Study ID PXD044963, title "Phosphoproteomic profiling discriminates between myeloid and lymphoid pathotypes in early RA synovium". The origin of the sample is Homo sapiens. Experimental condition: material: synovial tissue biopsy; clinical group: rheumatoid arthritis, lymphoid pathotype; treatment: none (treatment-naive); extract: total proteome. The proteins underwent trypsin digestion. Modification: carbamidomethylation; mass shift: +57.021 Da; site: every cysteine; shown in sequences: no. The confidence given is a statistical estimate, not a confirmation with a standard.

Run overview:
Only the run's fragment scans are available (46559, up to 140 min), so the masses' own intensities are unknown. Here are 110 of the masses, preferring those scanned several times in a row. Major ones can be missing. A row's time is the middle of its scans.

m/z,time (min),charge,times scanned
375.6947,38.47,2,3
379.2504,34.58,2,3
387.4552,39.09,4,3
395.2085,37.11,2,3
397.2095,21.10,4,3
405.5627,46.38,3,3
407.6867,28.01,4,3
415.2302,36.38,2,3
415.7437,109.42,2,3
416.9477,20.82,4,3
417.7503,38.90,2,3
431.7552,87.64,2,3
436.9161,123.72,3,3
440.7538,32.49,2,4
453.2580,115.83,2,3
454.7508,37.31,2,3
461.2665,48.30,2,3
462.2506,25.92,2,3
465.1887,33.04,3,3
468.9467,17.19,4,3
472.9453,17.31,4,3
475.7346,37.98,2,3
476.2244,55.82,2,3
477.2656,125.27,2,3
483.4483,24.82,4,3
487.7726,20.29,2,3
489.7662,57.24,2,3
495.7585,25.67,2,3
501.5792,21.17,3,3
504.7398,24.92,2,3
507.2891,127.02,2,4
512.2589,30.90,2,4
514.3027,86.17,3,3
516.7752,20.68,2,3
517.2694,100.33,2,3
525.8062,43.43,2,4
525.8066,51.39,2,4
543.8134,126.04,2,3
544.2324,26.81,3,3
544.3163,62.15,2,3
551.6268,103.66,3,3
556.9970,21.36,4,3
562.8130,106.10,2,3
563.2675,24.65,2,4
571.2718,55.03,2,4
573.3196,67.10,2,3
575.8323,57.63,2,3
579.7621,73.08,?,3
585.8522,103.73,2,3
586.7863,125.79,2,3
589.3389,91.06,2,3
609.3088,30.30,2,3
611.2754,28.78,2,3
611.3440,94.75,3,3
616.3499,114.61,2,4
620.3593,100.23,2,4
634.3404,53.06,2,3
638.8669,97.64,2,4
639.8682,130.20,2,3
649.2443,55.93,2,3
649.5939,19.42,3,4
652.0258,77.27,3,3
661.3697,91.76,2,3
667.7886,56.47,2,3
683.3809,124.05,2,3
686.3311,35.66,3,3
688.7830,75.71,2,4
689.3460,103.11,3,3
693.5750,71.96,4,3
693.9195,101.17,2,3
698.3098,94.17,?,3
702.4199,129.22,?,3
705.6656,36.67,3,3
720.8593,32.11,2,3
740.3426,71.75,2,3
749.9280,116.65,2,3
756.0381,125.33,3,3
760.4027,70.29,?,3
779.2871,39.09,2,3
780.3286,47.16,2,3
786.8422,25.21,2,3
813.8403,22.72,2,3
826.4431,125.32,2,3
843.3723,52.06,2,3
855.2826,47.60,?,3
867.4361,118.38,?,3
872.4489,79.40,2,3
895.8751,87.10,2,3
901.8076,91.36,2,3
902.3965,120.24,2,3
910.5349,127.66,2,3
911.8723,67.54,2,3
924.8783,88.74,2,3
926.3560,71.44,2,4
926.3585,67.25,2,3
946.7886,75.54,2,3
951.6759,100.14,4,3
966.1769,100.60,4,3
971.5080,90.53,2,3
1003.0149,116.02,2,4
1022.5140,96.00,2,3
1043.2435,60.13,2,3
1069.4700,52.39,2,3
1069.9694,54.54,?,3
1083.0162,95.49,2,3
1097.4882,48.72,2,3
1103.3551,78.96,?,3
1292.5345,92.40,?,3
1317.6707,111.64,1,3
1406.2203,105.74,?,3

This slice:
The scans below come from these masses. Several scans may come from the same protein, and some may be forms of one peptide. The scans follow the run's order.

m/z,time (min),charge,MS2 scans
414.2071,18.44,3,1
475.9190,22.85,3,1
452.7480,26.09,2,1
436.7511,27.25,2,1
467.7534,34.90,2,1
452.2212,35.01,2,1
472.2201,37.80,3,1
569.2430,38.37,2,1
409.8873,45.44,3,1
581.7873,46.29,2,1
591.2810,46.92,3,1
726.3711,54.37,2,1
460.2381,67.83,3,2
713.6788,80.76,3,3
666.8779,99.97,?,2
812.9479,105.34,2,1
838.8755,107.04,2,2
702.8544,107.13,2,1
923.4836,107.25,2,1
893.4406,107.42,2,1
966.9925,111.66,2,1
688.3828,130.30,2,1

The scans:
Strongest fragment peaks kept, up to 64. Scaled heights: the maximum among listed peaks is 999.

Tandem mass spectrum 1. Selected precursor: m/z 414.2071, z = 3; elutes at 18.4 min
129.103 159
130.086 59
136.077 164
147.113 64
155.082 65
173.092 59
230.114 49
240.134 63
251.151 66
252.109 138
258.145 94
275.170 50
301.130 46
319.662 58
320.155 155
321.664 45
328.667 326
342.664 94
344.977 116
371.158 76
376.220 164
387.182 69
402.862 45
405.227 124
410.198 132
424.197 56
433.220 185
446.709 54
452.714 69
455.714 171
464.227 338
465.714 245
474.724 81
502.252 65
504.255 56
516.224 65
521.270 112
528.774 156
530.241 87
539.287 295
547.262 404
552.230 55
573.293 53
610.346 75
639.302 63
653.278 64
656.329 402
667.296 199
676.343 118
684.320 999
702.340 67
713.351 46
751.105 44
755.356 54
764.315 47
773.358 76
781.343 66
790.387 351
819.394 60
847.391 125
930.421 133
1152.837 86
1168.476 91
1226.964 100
Peptide candidates:
1. EALHNHYTQK (confidence 0.99)
Fragment assignments: b(6)-H2O 684.32, b(5)-H2O 547.26, y(6) 790.39, y(7)^2 464.23, y(4) 539.29, b(4)-H2O 433.22, y(7)-NH3^2 455.71, imm. Y 136.08, y(3) 376.22, y(1)-H2O 129.10, internal HN 252.11, b(7)-H2O 847.39, y(5) 676.34, y(4)-H2O 521.27, b(6)-H2O^2 342.66, y(2)-NH3 258.15, internal HYTQ 530.24, b(8)-H2O^2 474.72, y(6)-NH3 773.36, y(6)-NH3^2 387.18, b(6) 702.34, internal LH 251.15, internal LHNH 502.25, internal NHYT 516.22, y(1) 147.11, a(2) 173.09, y(1)-NH3 130.09, b(7)-H2O^2 424.20, internal HNHY 552.23, y(2) 275.17, internal TQ 230.11, internal HY 301.13

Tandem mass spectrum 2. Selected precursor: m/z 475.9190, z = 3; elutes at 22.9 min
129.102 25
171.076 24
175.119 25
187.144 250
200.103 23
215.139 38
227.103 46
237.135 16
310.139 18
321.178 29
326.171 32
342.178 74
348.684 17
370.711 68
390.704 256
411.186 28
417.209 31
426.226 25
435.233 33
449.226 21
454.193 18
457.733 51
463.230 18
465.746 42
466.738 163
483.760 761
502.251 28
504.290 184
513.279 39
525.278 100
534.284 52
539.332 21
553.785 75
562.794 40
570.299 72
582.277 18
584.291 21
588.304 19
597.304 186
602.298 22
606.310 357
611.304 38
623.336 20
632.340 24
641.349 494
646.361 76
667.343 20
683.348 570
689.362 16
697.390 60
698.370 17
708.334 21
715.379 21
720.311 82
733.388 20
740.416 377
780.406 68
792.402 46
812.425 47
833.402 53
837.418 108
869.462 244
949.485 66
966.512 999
Peptide candidates:
1. TLSGTPEVHSNKR (confidence 0.99)
Fragment assignments: y(8) 966.51, y(8)^2 483.76, y(5) 641.35, y(6) 740.42, y(11)^2 606.31, a(2) 187.14, y(7) 869.46, y(11)-H2O^2 597.30, y(4) 504.29, y(9)-H2O^2 525.28, y(10)-H2O^2 553.79, y(6)^2 370.71, y(8)-NH3 949.49, y(9)^2 534.28, internal PE 227.10, y(10)^2 562.79, b(2) 215.14, y(7)^2 435.23, internal PEV 326.17, y(5)^2 321.18, y(1) 175.12, y(7)-H2O^2 426.23, y(5)-H2O 623.34, internal PEVH 463.23, internal VH 237.14

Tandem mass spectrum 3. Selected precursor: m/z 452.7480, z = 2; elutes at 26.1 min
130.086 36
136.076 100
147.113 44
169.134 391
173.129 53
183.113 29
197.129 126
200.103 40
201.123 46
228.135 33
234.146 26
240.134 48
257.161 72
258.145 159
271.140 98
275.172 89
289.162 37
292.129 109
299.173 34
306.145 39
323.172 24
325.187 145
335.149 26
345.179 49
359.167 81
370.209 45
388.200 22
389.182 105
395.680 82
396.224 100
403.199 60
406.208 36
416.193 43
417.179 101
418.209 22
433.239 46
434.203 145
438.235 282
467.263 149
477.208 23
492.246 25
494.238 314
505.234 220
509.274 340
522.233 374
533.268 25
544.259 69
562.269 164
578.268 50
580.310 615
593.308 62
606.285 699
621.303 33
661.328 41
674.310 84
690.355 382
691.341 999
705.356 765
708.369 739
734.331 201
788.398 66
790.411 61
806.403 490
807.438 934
Peptide candidates:
1. PVQAAYQK (confidence 0.99)
Fragment assignments: y(6)-NH3 691.34, y(7) 807.44, y(6) 708.37, y(5) 580.31, a(2) 169.13, y(4) 509.27, y(3) 438.24, y(2)-NH3 258.15, b(5) 467.26, internal QAAY 434.20, b(3) 325.19, b(2) 197.13, internal YQ 292.13, b(4) 396.22, imm. Y 136.08, internal QAA 271.14, y(2) 275.17, y(2)-H2O 257.16, y(7)-NH3 790.41, internal VQAA 370.21, y(1) 147.11, internal QA 200.10, internal AAY 306.15, y(1)-NH3 130.09, internal VQA 299.17, internal VQ 228.14, y(4)-NH3 492.25

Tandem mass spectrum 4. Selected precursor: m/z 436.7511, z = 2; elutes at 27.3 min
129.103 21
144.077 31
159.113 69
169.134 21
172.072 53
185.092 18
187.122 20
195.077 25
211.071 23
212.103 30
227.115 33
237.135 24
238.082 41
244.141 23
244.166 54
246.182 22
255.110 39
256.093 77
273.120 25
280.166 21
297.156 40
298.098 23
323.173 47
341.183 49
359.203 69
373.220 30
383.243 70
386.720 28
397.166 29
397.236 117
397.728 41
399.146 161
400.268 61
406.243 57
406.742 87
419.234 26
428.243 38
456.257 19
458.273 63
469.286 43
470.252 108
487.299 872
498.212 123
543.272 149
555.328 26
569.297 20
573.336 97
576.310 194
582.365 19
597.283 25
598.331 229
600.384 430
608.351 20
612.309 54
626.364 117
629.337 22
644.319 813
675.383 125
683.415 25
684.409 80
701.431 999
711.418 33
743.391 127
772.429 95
Peptide candidates:
1. [Carbamyl]-QTISRPK (confidence 0.85)
Fragment assignments: y(6) 701.43, y(4) 487.30, y(5) 600.38, y(6)-NH3 684.41, b(2)-NH3 256.09, y(3)-NH3 383.24, internal TISR 458.27, y(3) 400.27, y(2) 244.17, b(5)-NH3 612.31, b(1) 172.07, y(4)-H2O 469.29, b(2)-H2O 255.11, precursor-NH3^2 428.24, a(1) 144.08, y(6)-H2O 683.42, b(2) 273.12, internal SR 244.14, b(5) 629.34, y(1)-H2O 129.10

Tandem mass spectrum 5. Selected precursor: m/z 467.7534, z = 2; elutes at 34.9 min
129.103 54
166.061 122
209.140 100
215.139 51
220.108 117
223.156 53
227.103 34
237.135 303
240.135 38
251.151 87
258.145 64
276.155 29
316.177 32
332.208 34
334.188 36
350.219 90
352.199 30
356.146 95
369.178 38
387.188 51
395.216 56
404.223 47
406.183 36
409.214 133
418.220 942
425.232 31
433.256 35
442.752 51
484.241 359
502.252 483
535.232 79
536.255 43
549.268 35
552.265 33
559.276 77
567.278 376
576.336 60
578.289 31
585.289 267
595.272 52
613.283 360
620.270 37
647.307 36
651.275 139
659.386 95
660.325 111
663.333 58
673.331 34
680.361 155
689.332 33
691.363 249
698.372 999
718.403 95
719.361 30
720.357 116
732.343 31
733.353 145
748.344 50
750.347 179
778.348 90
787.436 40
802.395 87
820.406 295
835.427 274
Peptide candidates: none found

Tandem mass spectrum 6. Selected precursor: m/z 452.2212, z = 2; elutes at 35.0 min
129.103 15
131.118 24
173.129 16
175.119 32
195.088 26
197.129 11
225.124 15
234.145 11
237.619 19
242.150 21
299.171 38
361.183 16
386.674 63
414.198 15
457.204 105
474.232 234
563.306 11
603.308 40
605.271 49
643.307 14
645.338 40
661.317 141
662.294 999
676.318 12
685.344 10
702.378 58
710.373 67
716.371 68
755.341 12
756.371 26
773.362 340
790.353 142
Peptide candidates:
1. QLGDWER (confidence 0.90)
Fragment assignments: y(5) 662.29, y(4) 605.27, b(3) 299.17, y(1) 175.12, b(2) 242.15, b(4) 414.20, b(2)-NH3 225.12

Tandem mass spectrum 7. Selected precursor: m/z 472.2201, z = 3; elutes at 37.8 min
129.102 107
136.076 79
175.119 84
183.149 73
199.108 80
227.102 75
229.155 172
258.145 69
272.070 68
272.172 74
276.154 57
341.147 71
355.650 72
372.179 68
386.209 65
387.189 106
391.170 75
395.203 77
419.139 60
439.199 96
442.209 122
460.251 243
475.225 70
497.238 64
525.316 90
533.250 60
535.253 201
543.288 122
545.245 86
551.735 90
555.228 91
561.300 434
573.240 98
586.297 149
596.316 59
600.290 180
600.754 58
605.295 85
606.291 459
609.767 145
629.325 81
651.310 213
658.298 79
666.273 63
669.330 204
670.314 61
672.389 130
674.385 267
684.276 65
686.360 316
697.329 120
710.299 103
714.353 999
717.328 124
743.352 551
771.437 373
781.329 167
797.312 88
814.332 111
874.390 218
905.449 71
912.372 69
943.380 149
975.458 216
Peptide candidates:
1. VPENTMHAMQQ[Deamidated]K (confidence 0.95)
Fragment assignments: y(6) 743.35, y(5) 606.29, y(7) 874.39, y(4) 535.25, y(10)^2 609.77, y(1)-H2O 129.10, y(3)-NH3 387.19, y(11)^3 439.20, y(9)^2 545.25, y(11)^2 658.30, internal PEN 341.15, y(2)-H2O 258.15, y(6)^2 372.18, y(10)-H2O^2 600.75, y(2) 276.15

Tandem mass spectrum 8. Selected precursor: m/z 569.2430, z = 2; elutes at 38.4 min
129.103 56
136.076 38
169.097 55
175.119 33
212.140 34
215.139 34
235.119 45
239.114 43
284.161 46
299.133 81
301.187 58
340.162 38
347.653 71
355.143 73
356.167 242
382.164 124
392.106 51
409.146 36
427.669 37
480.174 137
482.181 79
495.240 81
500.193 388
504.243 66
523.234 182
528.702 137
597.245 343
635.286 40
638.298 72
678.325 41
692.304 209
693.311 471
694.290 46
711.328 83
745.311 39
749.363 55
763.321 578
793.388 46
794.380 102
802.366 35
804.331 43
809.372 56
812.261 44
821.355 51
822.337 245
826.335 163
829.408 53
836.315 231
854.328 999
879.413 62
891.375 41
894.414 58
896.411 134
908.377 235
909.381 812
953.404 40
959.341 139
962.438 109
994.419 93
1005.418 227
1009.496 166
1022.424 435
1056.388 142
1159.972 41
Peptide candidates:
1. THTCPPCPAP (confidence 0.99)
Fragment assignments: b(7) 854.33, b(9) 1022.42, b(4) 500.19, b(5) 597.25, b(7)-H2O 836.32, internal PPCPA 523.23, a(7) 826.34, a(9) 994.42, b(4)-H2O 482.18, internal CPP 355.14, y(6) 638.30, b(6)^2 347.65, y(2)-H2O 169.10, y(3) 284.16, b(2) 239.11, b(3) 340.16, b(7)^2 427.67

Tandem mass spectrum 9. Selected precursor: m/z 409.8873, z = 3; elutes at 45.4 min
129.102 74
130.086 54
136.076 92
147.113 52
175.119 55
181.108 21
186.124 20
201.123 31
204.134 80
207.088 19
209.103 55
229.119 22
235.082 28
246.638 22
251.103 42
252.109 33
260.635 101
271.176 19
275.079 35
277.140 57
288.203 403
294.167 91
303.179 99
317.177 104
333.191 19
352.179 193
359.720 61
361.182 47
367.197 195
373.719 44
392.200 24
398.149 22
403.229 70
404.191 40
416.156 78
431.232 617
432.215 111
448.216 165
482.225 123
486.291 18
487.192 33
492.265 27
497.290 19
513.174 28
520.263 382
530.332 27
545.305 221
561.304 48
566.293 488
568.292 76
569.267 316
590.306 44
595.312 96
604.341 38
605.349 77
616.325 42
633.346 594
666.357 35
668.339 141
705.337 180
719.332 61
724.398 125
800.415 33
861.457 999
Peptide candidates:
1. HRPELIDYGK (confidence 0.99)
Fragment assignments: b(7) 861.46, b(7)^2 431.23, b(5) 633.35, b(4) 520.26, y(3) 367.20, y(4) 482.23, b(5)^2 317.18, b(4)^2 260.64, y(5) 595.31, imm. Y 136.08, b(2) 294.17, y(2) 204.13, a(5) 605.35, y(1)-H2O 129.10, b(2)-NH3 277.14, y(1)-NH3 130.09, y(1) 147.11, b(6)^2 373.72, b(5)-NH3 616.33, internal ID-CO 201.12, a(4) 492.27, internal ID 229.12, y(2)-H2O 186.12

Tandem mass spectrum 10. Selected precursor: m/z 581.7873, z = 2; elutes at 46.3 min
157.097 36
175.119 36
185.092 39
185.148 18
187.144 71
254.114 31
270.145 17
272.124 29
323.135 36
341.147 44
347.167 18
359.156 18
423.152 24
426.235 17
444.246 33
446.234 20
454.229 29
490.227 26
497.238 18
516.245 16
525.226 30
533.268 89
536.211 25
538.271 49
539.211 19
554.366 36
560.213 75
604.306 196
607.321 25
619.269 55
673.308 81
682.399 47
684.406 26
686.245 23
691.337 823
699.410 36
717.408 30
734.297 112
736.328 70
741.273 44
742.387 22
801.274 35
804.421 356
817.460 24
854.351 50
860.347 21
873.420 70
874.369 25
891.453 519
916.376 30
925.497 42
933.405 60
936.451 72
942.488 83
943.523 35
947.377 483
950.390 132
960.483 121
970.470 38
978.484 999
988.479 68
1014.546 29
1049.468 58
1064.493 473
Peptide candidates:
1. SPSSLSASVGDR (confidence 0.99)
Fragment assignments: y(10) 978.48, y(7) 691.34, y(9) 891.45, y(8) 804.42, y(6) 604.31, y(10)-H2O 960.48, y(5) 533.27, y(11)^2 538.27, b(4)-H2O 341.15, b(2) 185.09, a(2) 157.10, y(1) 175.12, b(3)-H2O 254.11, b(5)-H2O 454.23, b(3) 272.12, y(4) 446.23, b(4) 359.16, y(3) 347.17, y(5)-NH3 516.25

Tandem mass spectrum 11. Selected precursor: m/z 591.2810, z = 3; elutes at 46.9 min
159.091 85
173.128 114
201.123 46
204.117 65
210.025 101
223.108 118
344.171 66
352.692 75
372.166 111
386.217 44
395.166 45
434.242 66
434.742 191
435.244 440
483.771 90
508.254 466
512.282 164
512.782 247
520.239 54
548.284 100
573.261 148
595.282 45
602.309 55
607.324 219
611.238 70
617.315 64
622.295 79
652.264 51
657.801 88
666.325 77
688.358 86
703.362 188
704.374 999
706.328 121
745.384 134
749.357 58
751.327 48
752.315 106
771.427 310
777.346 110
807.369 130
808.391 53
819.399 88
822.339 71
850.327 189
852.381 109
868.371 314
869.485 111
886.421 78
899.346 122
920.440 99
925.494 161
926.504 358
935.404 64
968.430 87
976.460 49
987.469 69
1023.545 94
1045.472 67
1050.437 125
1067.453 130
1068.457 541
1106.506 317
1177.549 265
Peptide candidates:
1. TVQQ[Deamidated]HAGETDPVTTMR (confidence 0.55)
2. TVQ[Deamidated]QHAGETDPVTTMR (confidence 0.45)
The doubt is over which residue is modified.
Fragment assignments for the leading candidate: y(6) 704.37, b(10) 1068.46, y(4) 508.25, y(10) 1106.51, y(11) 1177.55, y(5) 607.32, b(10)-H2O 1050.44, a(2) 173.13, y(14)-H2O^2 777.35, b(8) 852.38, y(8) 920.44, y(7) 819.40, y(12)^2 657.80, precursor^2 886.42, b(6) 666.33, y(6)^2 352.69, b(2) 201.12, internal QQ[Deamidated]H 395.17, b(5) 595.28

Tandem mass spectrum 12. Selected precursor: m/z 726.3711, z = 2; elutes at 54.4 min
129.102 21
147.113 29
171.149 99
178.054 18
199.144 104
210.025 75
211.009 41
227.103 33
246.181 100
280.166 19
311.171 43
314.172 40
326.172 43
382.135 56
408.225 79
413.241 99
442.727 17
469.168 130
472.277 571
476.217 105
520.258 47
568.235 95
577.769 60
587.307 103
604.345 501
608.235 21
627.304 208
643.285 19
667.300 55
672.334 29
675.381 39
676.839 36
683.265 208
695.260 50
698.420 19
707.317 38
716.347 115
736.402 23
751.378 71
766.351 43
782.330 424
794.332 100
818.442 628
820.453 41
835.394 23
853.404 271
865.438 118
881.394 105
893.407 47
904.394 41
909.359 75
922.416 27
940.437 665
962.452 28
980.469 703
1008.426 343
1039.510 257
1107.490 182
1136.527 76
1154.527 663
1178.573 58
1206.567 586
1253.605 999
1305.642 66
Peptide candidates:
1. VVVDVSHEDPEVK (confidence 0.99)
Fragment assignments: y(11) 1253.61, b(9) 980.47, y(8) 940.44, y(10) 1154.53, b(11) 1206.57, y(4) 472.28, y(7) 853.40, y(9) 1039.51, y(11)^2 627.30, internal SHED 469.17, b(8) 865.44, y(6) 716.35, b(2) 199.14, y(5) 587.31, y(2) 246.18, b(4) 413.24, a(2) 171.15, y(10)-H2O 1136.53, b(12) 1305.64, y(10)^2 577.77, a(11) 1178.57, internal HED 382.14, y(9)^2 520.26, internal PEV 326.17, internal VVD 314.17, y(12)^2 676.84, internal PE 227.10, y(1) 147.11, b(9)-H2O 962.45, y(7)-H2O 835.39, b(7) 736.40, y(1)-H2O 129.10

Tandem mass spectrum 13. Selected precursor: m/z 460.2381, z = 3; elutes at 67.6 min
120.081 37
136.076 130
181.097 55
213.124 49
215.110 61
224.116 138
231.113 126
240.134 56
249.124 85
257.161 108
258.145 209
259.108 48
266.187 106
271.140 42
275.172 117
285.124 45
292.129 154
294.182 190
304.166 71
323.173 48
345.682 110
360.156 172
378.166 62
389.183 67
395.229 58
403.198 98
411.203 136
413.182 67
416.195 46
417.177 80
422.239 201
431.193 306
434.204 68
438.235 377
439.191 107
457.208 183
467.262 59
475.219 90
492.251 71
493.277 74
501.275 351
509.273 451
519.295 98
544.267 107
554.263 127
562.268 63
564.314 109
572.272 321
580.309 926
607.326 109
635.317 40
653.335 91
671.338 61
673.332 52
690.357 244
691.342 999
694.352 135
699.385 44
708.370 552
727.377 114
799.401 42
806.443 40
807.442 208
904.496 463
Against scan 3, the neutral mass is about 474.21 Da heavier. The peaks in common include that scan's y(2), y(3), y(4), y(5), y(6) and y(7). Moved by the same mass: that scan's b(2) to 671.34 (b(6) here), b(3) to 799.40 (b(7) here).
Peptide candidates:
1. EFTPPVQAAYQK (confidence 0.99)
Fragment assignments: y(6)-NH3 691.34, y(5) 580.31, y(6) 708.37, y(8) 904.50, y(4) 509.27, y(3) 438.24, y(9)^2 501.28, b(5) 572.27, y(2)-NH3 258.15, y(7) 807.44, internal PPVQ 422.24, internal PPV 294.18, b(4)-H2O 457.21, b(3)-H2O 360.16, internal YQ 292.13, imm. Y 136.08, b(5)-H2O 554.26, y(2) 275.17, internal PPVQAA 564.31, y(2)-H2O 257.16, b(6)-H2O 653.34, b(4) 475.22, a(2) 249.12, internal PPVQA 493.28, y(4)-NH3 492.25, internal QAAY 434.20, b(3) 378.17, b(6) 671.34, internal PVQAA 467.26, internal TPPV 395.23, b(2)-H2O 259.11, b(7) 799.40, internal QAA 271.14, imm. F 120.08

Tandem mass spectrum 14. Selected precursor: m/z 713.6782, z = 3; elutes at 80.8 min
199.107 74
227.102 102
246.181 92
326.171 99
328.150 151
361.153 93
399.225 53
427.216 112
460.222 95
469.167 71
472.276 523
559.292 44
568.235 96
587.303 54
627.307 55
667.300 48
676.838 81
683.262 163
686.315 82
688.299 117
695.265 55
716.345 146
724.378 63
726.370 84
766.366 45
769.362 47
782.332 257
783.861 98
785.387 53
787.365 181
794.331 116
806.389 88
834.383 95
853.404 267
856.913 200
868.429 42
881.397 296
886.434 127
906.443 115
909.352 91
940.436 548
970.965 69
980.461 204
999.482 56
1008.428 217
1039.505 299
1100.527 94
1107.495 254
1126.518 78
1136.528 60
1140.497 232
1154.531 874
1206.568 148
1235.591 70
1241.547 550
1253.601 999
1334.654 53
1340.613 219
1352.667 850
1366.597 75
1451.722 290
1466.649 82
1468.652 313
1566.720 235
Compared with scan 12, the neutral mass is about 687.29 Da heavier. Recurring here: scan 12's y(6), y(7), y(8), y(9), y(10), y(11), y(11)^2 and y(12)^2. Moved by the same mass: that scan's b(2) to 886.43 (b(8) here), b(4) to 1100.53 (b(10) here).
Peptide candidates:
1. TPEVTCVVVDVSHEDPEVK (confidence 0.99)
Fragment assignments: y(11) 1253.60, y(10) 1154.53, y(12) 1352.67, y(8) 940.44, y(4) 472.28, y(9) 1039.51, y(7) 853.40, y(15)^2 856.91, b(7) 787.37, b(3) 328.15, y(6) 716.35, b(8) 886.43, b(6) 688.30, y(16)^2 906.44, b(4) 427.22, internal PE 227.10, internal PEV 326.17, internal VTCV 460.22, b(15)^2 834.38, b(10) 1100.53, internal VTC 361.15, y(2) 246.18, y(14)^2 806.39, y(13)^2 726.37, internal PEVTCV 686.32, y(12)^2 676.84, b(2) 199.11, internal SHED 469.17, y(11)-H2O 1235.59, y(17)^2 970.97, y(10)-H2O 1136.53, y(11)^2 627.31, y(5) 587.30, a(4) 399.23, y(12)-H2O 1334.65, b(8)-H2O 868.43

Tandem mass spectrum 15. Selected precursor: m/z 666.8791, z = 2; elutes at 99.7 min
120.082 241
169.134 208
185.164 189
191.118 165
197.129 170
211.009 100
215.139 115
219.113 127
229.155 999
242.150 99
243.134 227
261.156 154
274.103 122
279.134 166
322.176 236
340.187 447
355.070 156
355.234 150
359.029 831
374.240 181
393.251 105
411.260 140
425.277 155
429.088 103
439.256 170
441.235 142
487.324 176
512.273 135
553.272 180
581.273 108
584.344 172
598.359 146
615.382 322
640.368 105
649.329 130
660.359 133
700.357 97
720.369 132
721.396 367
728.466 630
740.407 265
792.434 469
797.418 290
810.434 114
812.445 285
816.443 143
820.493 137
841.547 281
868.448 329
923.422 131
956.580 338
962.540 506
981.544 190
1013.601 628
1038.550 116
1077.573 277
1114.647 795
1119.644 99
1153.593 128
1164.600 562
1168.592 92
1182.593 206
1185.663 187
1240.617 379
Peptide candidates:
1. FATGDIIQIINK (confidence 0.99)
Fragment assignments: y(10) 1114.65, y(6) 728.47, y(9) 1013.60, y(8) 956.58, y(5) 615.38, y(7) 841.55, imm. F 120.08, y(3) 374.24, y(4) 487.32, y(11)-H2O^2 584.34, a(2) 191.12, y(2) 261.16, internal IIQ 355.23, y(5)-NH3 598.36, b(2) 219.11, internal TGD 274.10

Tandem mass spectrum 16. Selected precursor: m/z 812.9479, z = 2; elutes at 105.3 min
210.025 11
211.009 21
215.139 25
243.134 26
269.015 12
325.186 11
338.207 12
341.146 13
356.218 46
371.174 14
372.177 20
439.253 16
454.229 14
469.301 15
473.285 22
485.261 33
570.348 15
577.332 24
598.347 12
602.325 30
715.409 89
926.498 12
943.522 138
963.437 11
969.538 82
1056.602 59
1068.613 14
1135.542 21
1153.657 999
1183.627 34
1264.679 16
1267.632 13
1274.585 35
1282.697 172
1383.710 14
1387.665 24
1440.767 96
Peptide candidates:
1. LAGTQ[Deamidated]PLEVLEAVQR (confidence 0.99)
Fragment assignments: y(10) 1153.66, y(11) 1282.70, y(8) 943.52, y(13) 1440.77, y(6) 715.41, y(9) 1056.60, y(5) 602.33, internal LE 243.13, internal LE-CO 215.14, y(10)^2 577.33, y(4) 473.29, y(11)-H2O 1264.68, internal PLEV 439.25, b(5)-H2O 454.23, y(8)-NH3 926.50, b(4)-H2O 325.19

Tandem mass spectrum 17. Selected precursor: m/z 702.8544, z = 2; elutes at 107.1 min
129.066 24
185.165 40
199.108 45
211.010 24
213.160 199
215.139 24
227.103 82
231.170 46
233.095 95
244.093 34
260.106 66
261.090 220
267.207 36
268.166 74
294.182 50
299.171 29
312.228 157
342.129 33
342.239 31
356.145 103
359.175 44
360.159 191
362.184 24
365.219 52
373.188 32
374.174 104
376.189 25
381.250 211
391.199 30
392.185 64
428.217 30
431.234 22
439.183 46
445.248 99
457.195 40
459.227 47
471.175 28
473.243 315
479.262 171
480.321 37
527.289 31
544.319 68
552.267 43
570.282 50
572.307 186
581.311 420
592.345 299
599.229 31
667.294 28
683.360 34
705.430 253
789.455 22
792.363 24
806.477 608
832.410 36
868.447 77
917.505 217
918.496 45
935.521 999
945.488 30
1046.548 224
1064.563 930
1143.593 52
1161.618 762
Peptide candidates:
1. GADPEETILNAFK (confidence 0.99)
Fragment assignments: y(8) 935.52, y(9) 1064.56, y(10) 1161.62, y(7) 806.48, y(10)^2 581.31, y(5) 592.35, y(6) 705.43, y(9)-H2O 1046.55, y(8)-H2O 917.51, y(10)-H2O^2 572.31, y(4) 479.26, internal PEE 356.15, internal PE 227.10, y(3) 365.22, internal PEETI 570.28, y(2) 294.18, y(8)-NH3 918.50, internal PE-CO 199.11, internal PEET 457.20, internal PEETIL 683.36, b(3) 244.09, internal DPE 342.13, b(6) 599.23, internal LNA 299.17, internal DPEE 471.18, internal TI 215.14, b(2) 129.07, y(7)-NH3 789.46

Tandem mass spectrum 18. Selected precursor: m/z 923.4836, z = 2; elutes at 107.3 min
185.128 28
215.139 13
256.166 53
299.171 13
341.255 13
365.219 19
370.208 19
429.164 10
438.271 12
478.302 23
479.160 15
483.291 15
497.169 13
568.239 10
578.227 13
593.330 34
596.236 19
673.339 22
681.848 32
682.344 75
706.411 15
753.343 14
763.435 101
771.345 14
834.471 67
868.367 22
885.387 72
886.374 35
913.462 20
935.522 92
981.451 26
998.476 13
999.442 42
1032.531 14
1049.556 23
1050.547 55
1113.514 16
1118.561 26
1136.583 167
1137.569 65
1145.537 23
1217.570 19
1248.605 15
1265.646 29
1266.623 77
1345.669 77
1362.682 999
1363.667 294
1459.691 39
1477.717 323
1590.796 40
Peptide candidates:
1. LAALNPESN[Deamidated]TAGLDIFAK (confidence 0.98)
Fragment assignments: y(14) 1477.72, y(13) 1363.67, y(7) 763.44, y(9) 935.52, y(12) 1266.62, y(13)-H2O 1345.67, y(13)^2 682.34, y(8) 834.47, y(11) 1137.57, y(10) 1050.55, b(3) 256.17, y(15) 1590.80, y(5) 593.33, b(2) 185.13, y(4) 478.30, y(13)-H2O^2 673.34, y(3) 365.22, internal AALN 370.21, y(12)-H2O 1248.61, b(5) 483.29, y(6) 706.41, y(10)-H2O 1032.53, internal ALN 299.17, internal PESN[Deamidated] 429.16

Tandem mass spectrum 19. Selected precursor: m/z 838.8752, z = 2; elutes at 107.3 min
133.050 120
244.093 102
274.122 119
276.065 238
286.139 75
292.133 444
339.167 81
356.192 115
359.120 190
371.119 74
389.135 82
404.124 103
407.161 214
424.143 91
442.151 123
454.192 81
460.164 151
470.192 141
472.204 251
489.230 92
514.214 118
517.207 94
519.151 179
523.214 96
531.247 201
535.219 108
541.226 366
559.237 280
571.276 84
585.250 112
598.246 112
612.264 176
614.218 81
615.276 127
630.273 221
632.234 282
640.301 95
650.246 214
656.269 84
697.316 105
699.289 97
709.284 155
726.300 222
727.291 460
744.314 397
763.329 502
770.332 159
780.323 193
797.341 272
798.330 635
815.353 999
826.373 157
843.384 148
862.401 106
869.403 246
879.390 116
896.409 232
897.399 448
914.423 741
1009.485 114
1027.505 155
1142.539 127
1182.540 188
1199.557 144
Peptide candidates:
1. AEGSDVANAVLDGADCI (confidence 0.99)
Fragment assignments: b(9) 815.35, b(10) 914.42, b(9)-NH3 798.33, y(7) 763.33, b(8)-NH3 727.29, b(10)-NH3 897.40, y(2) 292.13, b(8) 744.31, b(6)-H2O 541.23, y(6)-H2O 632.23, b(6) 559.24, b(9)-H2O 797.34, internal DC 276.07, b(10)-H2O 896.41, b(8)-H2O 726.30, b(7) 630.27, y(3) 407.16, y(6) 650.25, internal DGAD 359.12, b(13)-NH3 1182.54, b(7)-H2O 612.26, b(11) 1027.51, b(5) 460.16, b(13) 1199.56, b(12) 1142.54, y(2)-H2O 274.12, internal VANA 356.19, y(5) 535.22, y(8) 862.40, internal GADC 404.12, internal DGA 244.09, y(5)-H2O 517.21, internal DVA 286.14

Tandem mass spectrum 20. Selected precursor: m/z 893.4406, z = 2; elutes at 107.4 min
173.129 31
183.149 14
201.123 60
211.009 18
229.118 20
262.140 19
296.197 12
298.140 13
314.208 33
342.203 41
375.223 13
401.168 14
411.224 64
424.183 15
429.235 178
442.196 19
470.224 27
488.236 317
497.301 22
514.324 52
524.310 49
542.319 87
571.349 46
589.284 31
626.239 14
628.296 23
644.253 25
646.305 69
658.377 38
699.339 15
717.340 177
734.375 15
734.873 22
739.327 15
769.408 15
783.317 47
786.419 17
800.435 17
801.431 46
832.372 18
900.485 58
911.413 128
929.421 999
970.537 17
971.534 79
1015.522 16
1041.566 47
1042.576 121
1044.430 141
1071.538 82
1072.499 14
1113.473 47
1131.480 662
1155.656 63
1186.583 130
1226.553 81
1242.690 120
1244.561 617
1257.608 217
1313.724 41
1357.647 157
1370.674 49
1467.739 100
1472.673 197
Peptide candidates:
1. SLLDIISDPDAGTPEDK (confidence 0.99)
Fragment assignments: y(9) 929.42, y(11) 1131.48, y(12) 1244.56, y(4) 488.24, y(14) 1472.67, b(4) 429.24, y(7) 717.34, y(13) 1357.65, y(9)-H2O 911.41, b(5) 542.32, y(12)-H2O 1226.55, y(6) 646.31, b(4)-H2O 411.22, b(2) 201.12, a(5) 514.32, b(5)-H2O 524.31, y(11)-H2O 1113.47, internal LLD 342.20, b(3) 314.21, a(2) 173.13, y(5) 589.28, y(4)-H2O 470.22, y(6)-H2O 628.30, internal LD 229.12, internal PDAGT 442.20, y(2) 262.14, y(8) 832.37, b(3)-H2O 296.20

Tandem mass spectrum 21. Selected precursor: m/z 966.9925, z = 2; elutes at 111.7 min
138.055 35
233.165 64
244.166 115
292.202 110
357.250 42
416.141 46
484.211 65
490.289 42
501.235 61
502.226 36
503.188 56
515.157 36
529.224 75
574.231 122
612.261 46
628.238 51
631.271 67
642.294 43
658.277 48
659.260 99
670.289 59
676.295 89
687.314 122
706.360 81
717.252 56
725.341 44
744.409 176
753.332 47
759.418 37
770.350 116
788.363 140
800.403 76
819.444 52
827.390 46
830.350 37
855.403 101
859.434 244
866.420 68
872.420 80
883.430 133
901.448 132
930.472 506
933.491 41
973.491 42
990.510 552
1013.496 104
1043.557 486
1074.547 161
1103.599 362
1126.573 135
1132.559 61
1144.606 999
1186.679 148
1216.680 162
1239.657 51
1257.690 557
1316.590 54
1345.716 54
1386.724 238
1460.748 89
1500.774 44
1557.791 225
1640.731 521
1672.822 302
Peptide candidates:
1. FLDGNELTLADCNLLPK (confidence 0.99)
Fragment assignments: y(10) 1144.61, y(11) 1257.69, y(8) 930.47, y(9) 1043.56, y(15) 1672.82, y(7) 859.43, y(12) 1386.72, y(14) 1557.79, y(6) 744.41, b(10) 1074.55, y(2) 244.17, b(6) 676.30, b(8)-H2O 872.42, a(2) 233.17, internal DGNE 416.14, y(13) 1500.77, y(3) 357.25

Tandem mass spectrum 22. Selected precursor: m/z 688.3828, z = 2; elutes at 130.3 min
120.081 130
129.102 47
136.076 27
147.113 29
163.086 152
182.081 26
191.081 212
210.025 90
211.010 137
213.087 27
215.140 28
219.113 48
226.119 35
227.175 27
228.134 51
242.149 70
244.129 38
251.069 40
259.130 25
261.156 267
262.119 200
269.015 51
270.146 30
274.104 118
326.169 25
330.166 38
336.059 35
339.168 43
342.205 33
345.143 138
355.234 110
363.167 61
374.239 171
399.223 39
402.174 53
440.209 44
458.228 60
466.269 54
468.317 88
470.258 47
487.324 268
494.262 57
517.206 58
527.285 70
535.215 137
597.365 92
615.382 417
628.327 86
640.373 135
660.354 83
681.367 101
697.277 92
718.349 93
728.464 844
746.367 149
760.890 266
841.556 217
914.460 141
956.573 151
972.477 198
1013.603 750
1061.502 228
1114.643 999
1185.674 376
Compared with scan 15, this peptide measures about 43.01 Da heavier. The peaks in common include that scan's y(3), y(4), y(5), y(6), y(7), y(8), y(9) and y(10). Shifted by that mass: scan 15's b(2) to 262.12.
Peptide candidates:
1. [Carbamyl]-FATGDIIQIINK (confidence 0.90)
Fragment assignments: y(10) 1114.64, y(6) 728.46, y(9) 1013.60, y(5) 615.38, y(11) 1185.67, y(4) 487.32, y(2) 261.16, y(7) 841.56, b(1) 191.08, b(2) 262.12, y(3) 374.24, a(1) 163.09, y(8) 956.57, internal ATGD 345.14, b(5) 535.22, imm. F 120.08, internal TGD 274.10, internal IIQ 355.23, internal IIQI 468.32, internal IQ 242.15, b(3) 363.17, b(5)-H2O 517.21, b(4)-H2O 402.17, internal IN 228.13, y(1)-H2O 129.10, internal DIIQ 470.26, internal GDII 399.22, y(2)-NH3 244.13, internal DII 342.21, y(1) 147.11, internal II 227.18

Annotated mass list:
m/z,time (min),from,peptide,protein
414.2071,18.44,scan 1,EALHNHYTQK,Immunoglobulin gamma-1 heavy chain (P0DOX5) (or a close relative)
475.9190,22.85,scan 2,TLSGTPEVHSNKR,COL6A3
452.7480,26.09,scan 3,PVQAAYQK,HBB (or a close relative)
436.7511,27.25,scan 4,[Carbamyl]-QTISRPK,IGHM (or a close relative)
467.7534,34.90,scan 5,unknown,-
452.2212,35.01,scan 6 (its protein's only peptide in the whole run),QLGDWER,MCUR1 (rests on one peptide)
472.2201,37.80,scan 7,VPENTMHAMQQ[Deamidated]K,ACTN1
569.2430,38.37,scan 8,THTCPPCPAP,Immunoglobulin gamma-1 heavy chain (P0DOX5) (or a close relative)
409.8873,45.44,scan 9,HRPELIDYGK,ACTN1
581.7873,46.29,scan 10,SPSSLSASVGDR,IGKV1-39 (or a close relative)
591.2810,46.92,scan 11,TVQQ[Deamidated]HAGETDPVTTMR (site uncertain),HAGH
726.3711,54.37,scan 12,VVVDVSHEDPEVK,Immunoglobulin gamma-1 heavy chain (P0DOX5) (or a close relative)
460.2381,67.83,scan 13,EFTPPVQAAYQK,HBB (or a close relative)
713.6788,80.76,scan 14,TPEVTCVVVDVSHEDPEVK,Immunoglobulin gamma-1 heavy chain (P0DOX5) (or a close relative)
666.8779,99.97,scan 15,FATGDIIQIINK,MPP1
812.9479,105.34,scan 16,LAGTQ[Deamidated]PLEVLEAVQR,UBA1
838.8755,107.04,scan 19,AEGSDVANAVLDGADCI,PKM
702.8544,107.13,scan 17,GADPEETILNAFK,MYL2
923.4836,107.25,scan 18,LAALNPESN[Deamidated]TAGLDIFAK,CLIC1
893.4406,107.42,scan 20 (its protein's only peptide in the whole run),SLLDIISDPDAGTPEDK,SCFD1 (rests on one peptide)
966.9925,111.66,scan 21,FLDGNELTLADCNLLPK,CLIC1
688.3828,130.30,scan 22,[Carbamyl]-FATGDIIQIINK,MPP1

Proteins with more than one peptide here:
- Scans 1, 8, 12 and 14: 4 peptides of Immunoglobulin gamma-1 heavy chain (P0DOX5). These scans cover residues 225-234, 258-276 and 432-441 of its 449 residues. Each could also come from a close relative.
- Scans 3 and 13: 2 peptides of Hemoglobin subunit beta (HBB, P68871). These scans cover residues 122-133 of its 147 residues.
- Scans 7 and 9: 2 peptides of Alpha-actinin-1 (ACTN1, P12814). These scans cover residues 186-195 and 301-312 of its 892 residues.
- Scans 18 and 21: 2 peptides of Chloride intracellular channel protein 1 (CLIC1, O00299). These scans cover residues 96-113 and 167-183 of its 241 residues.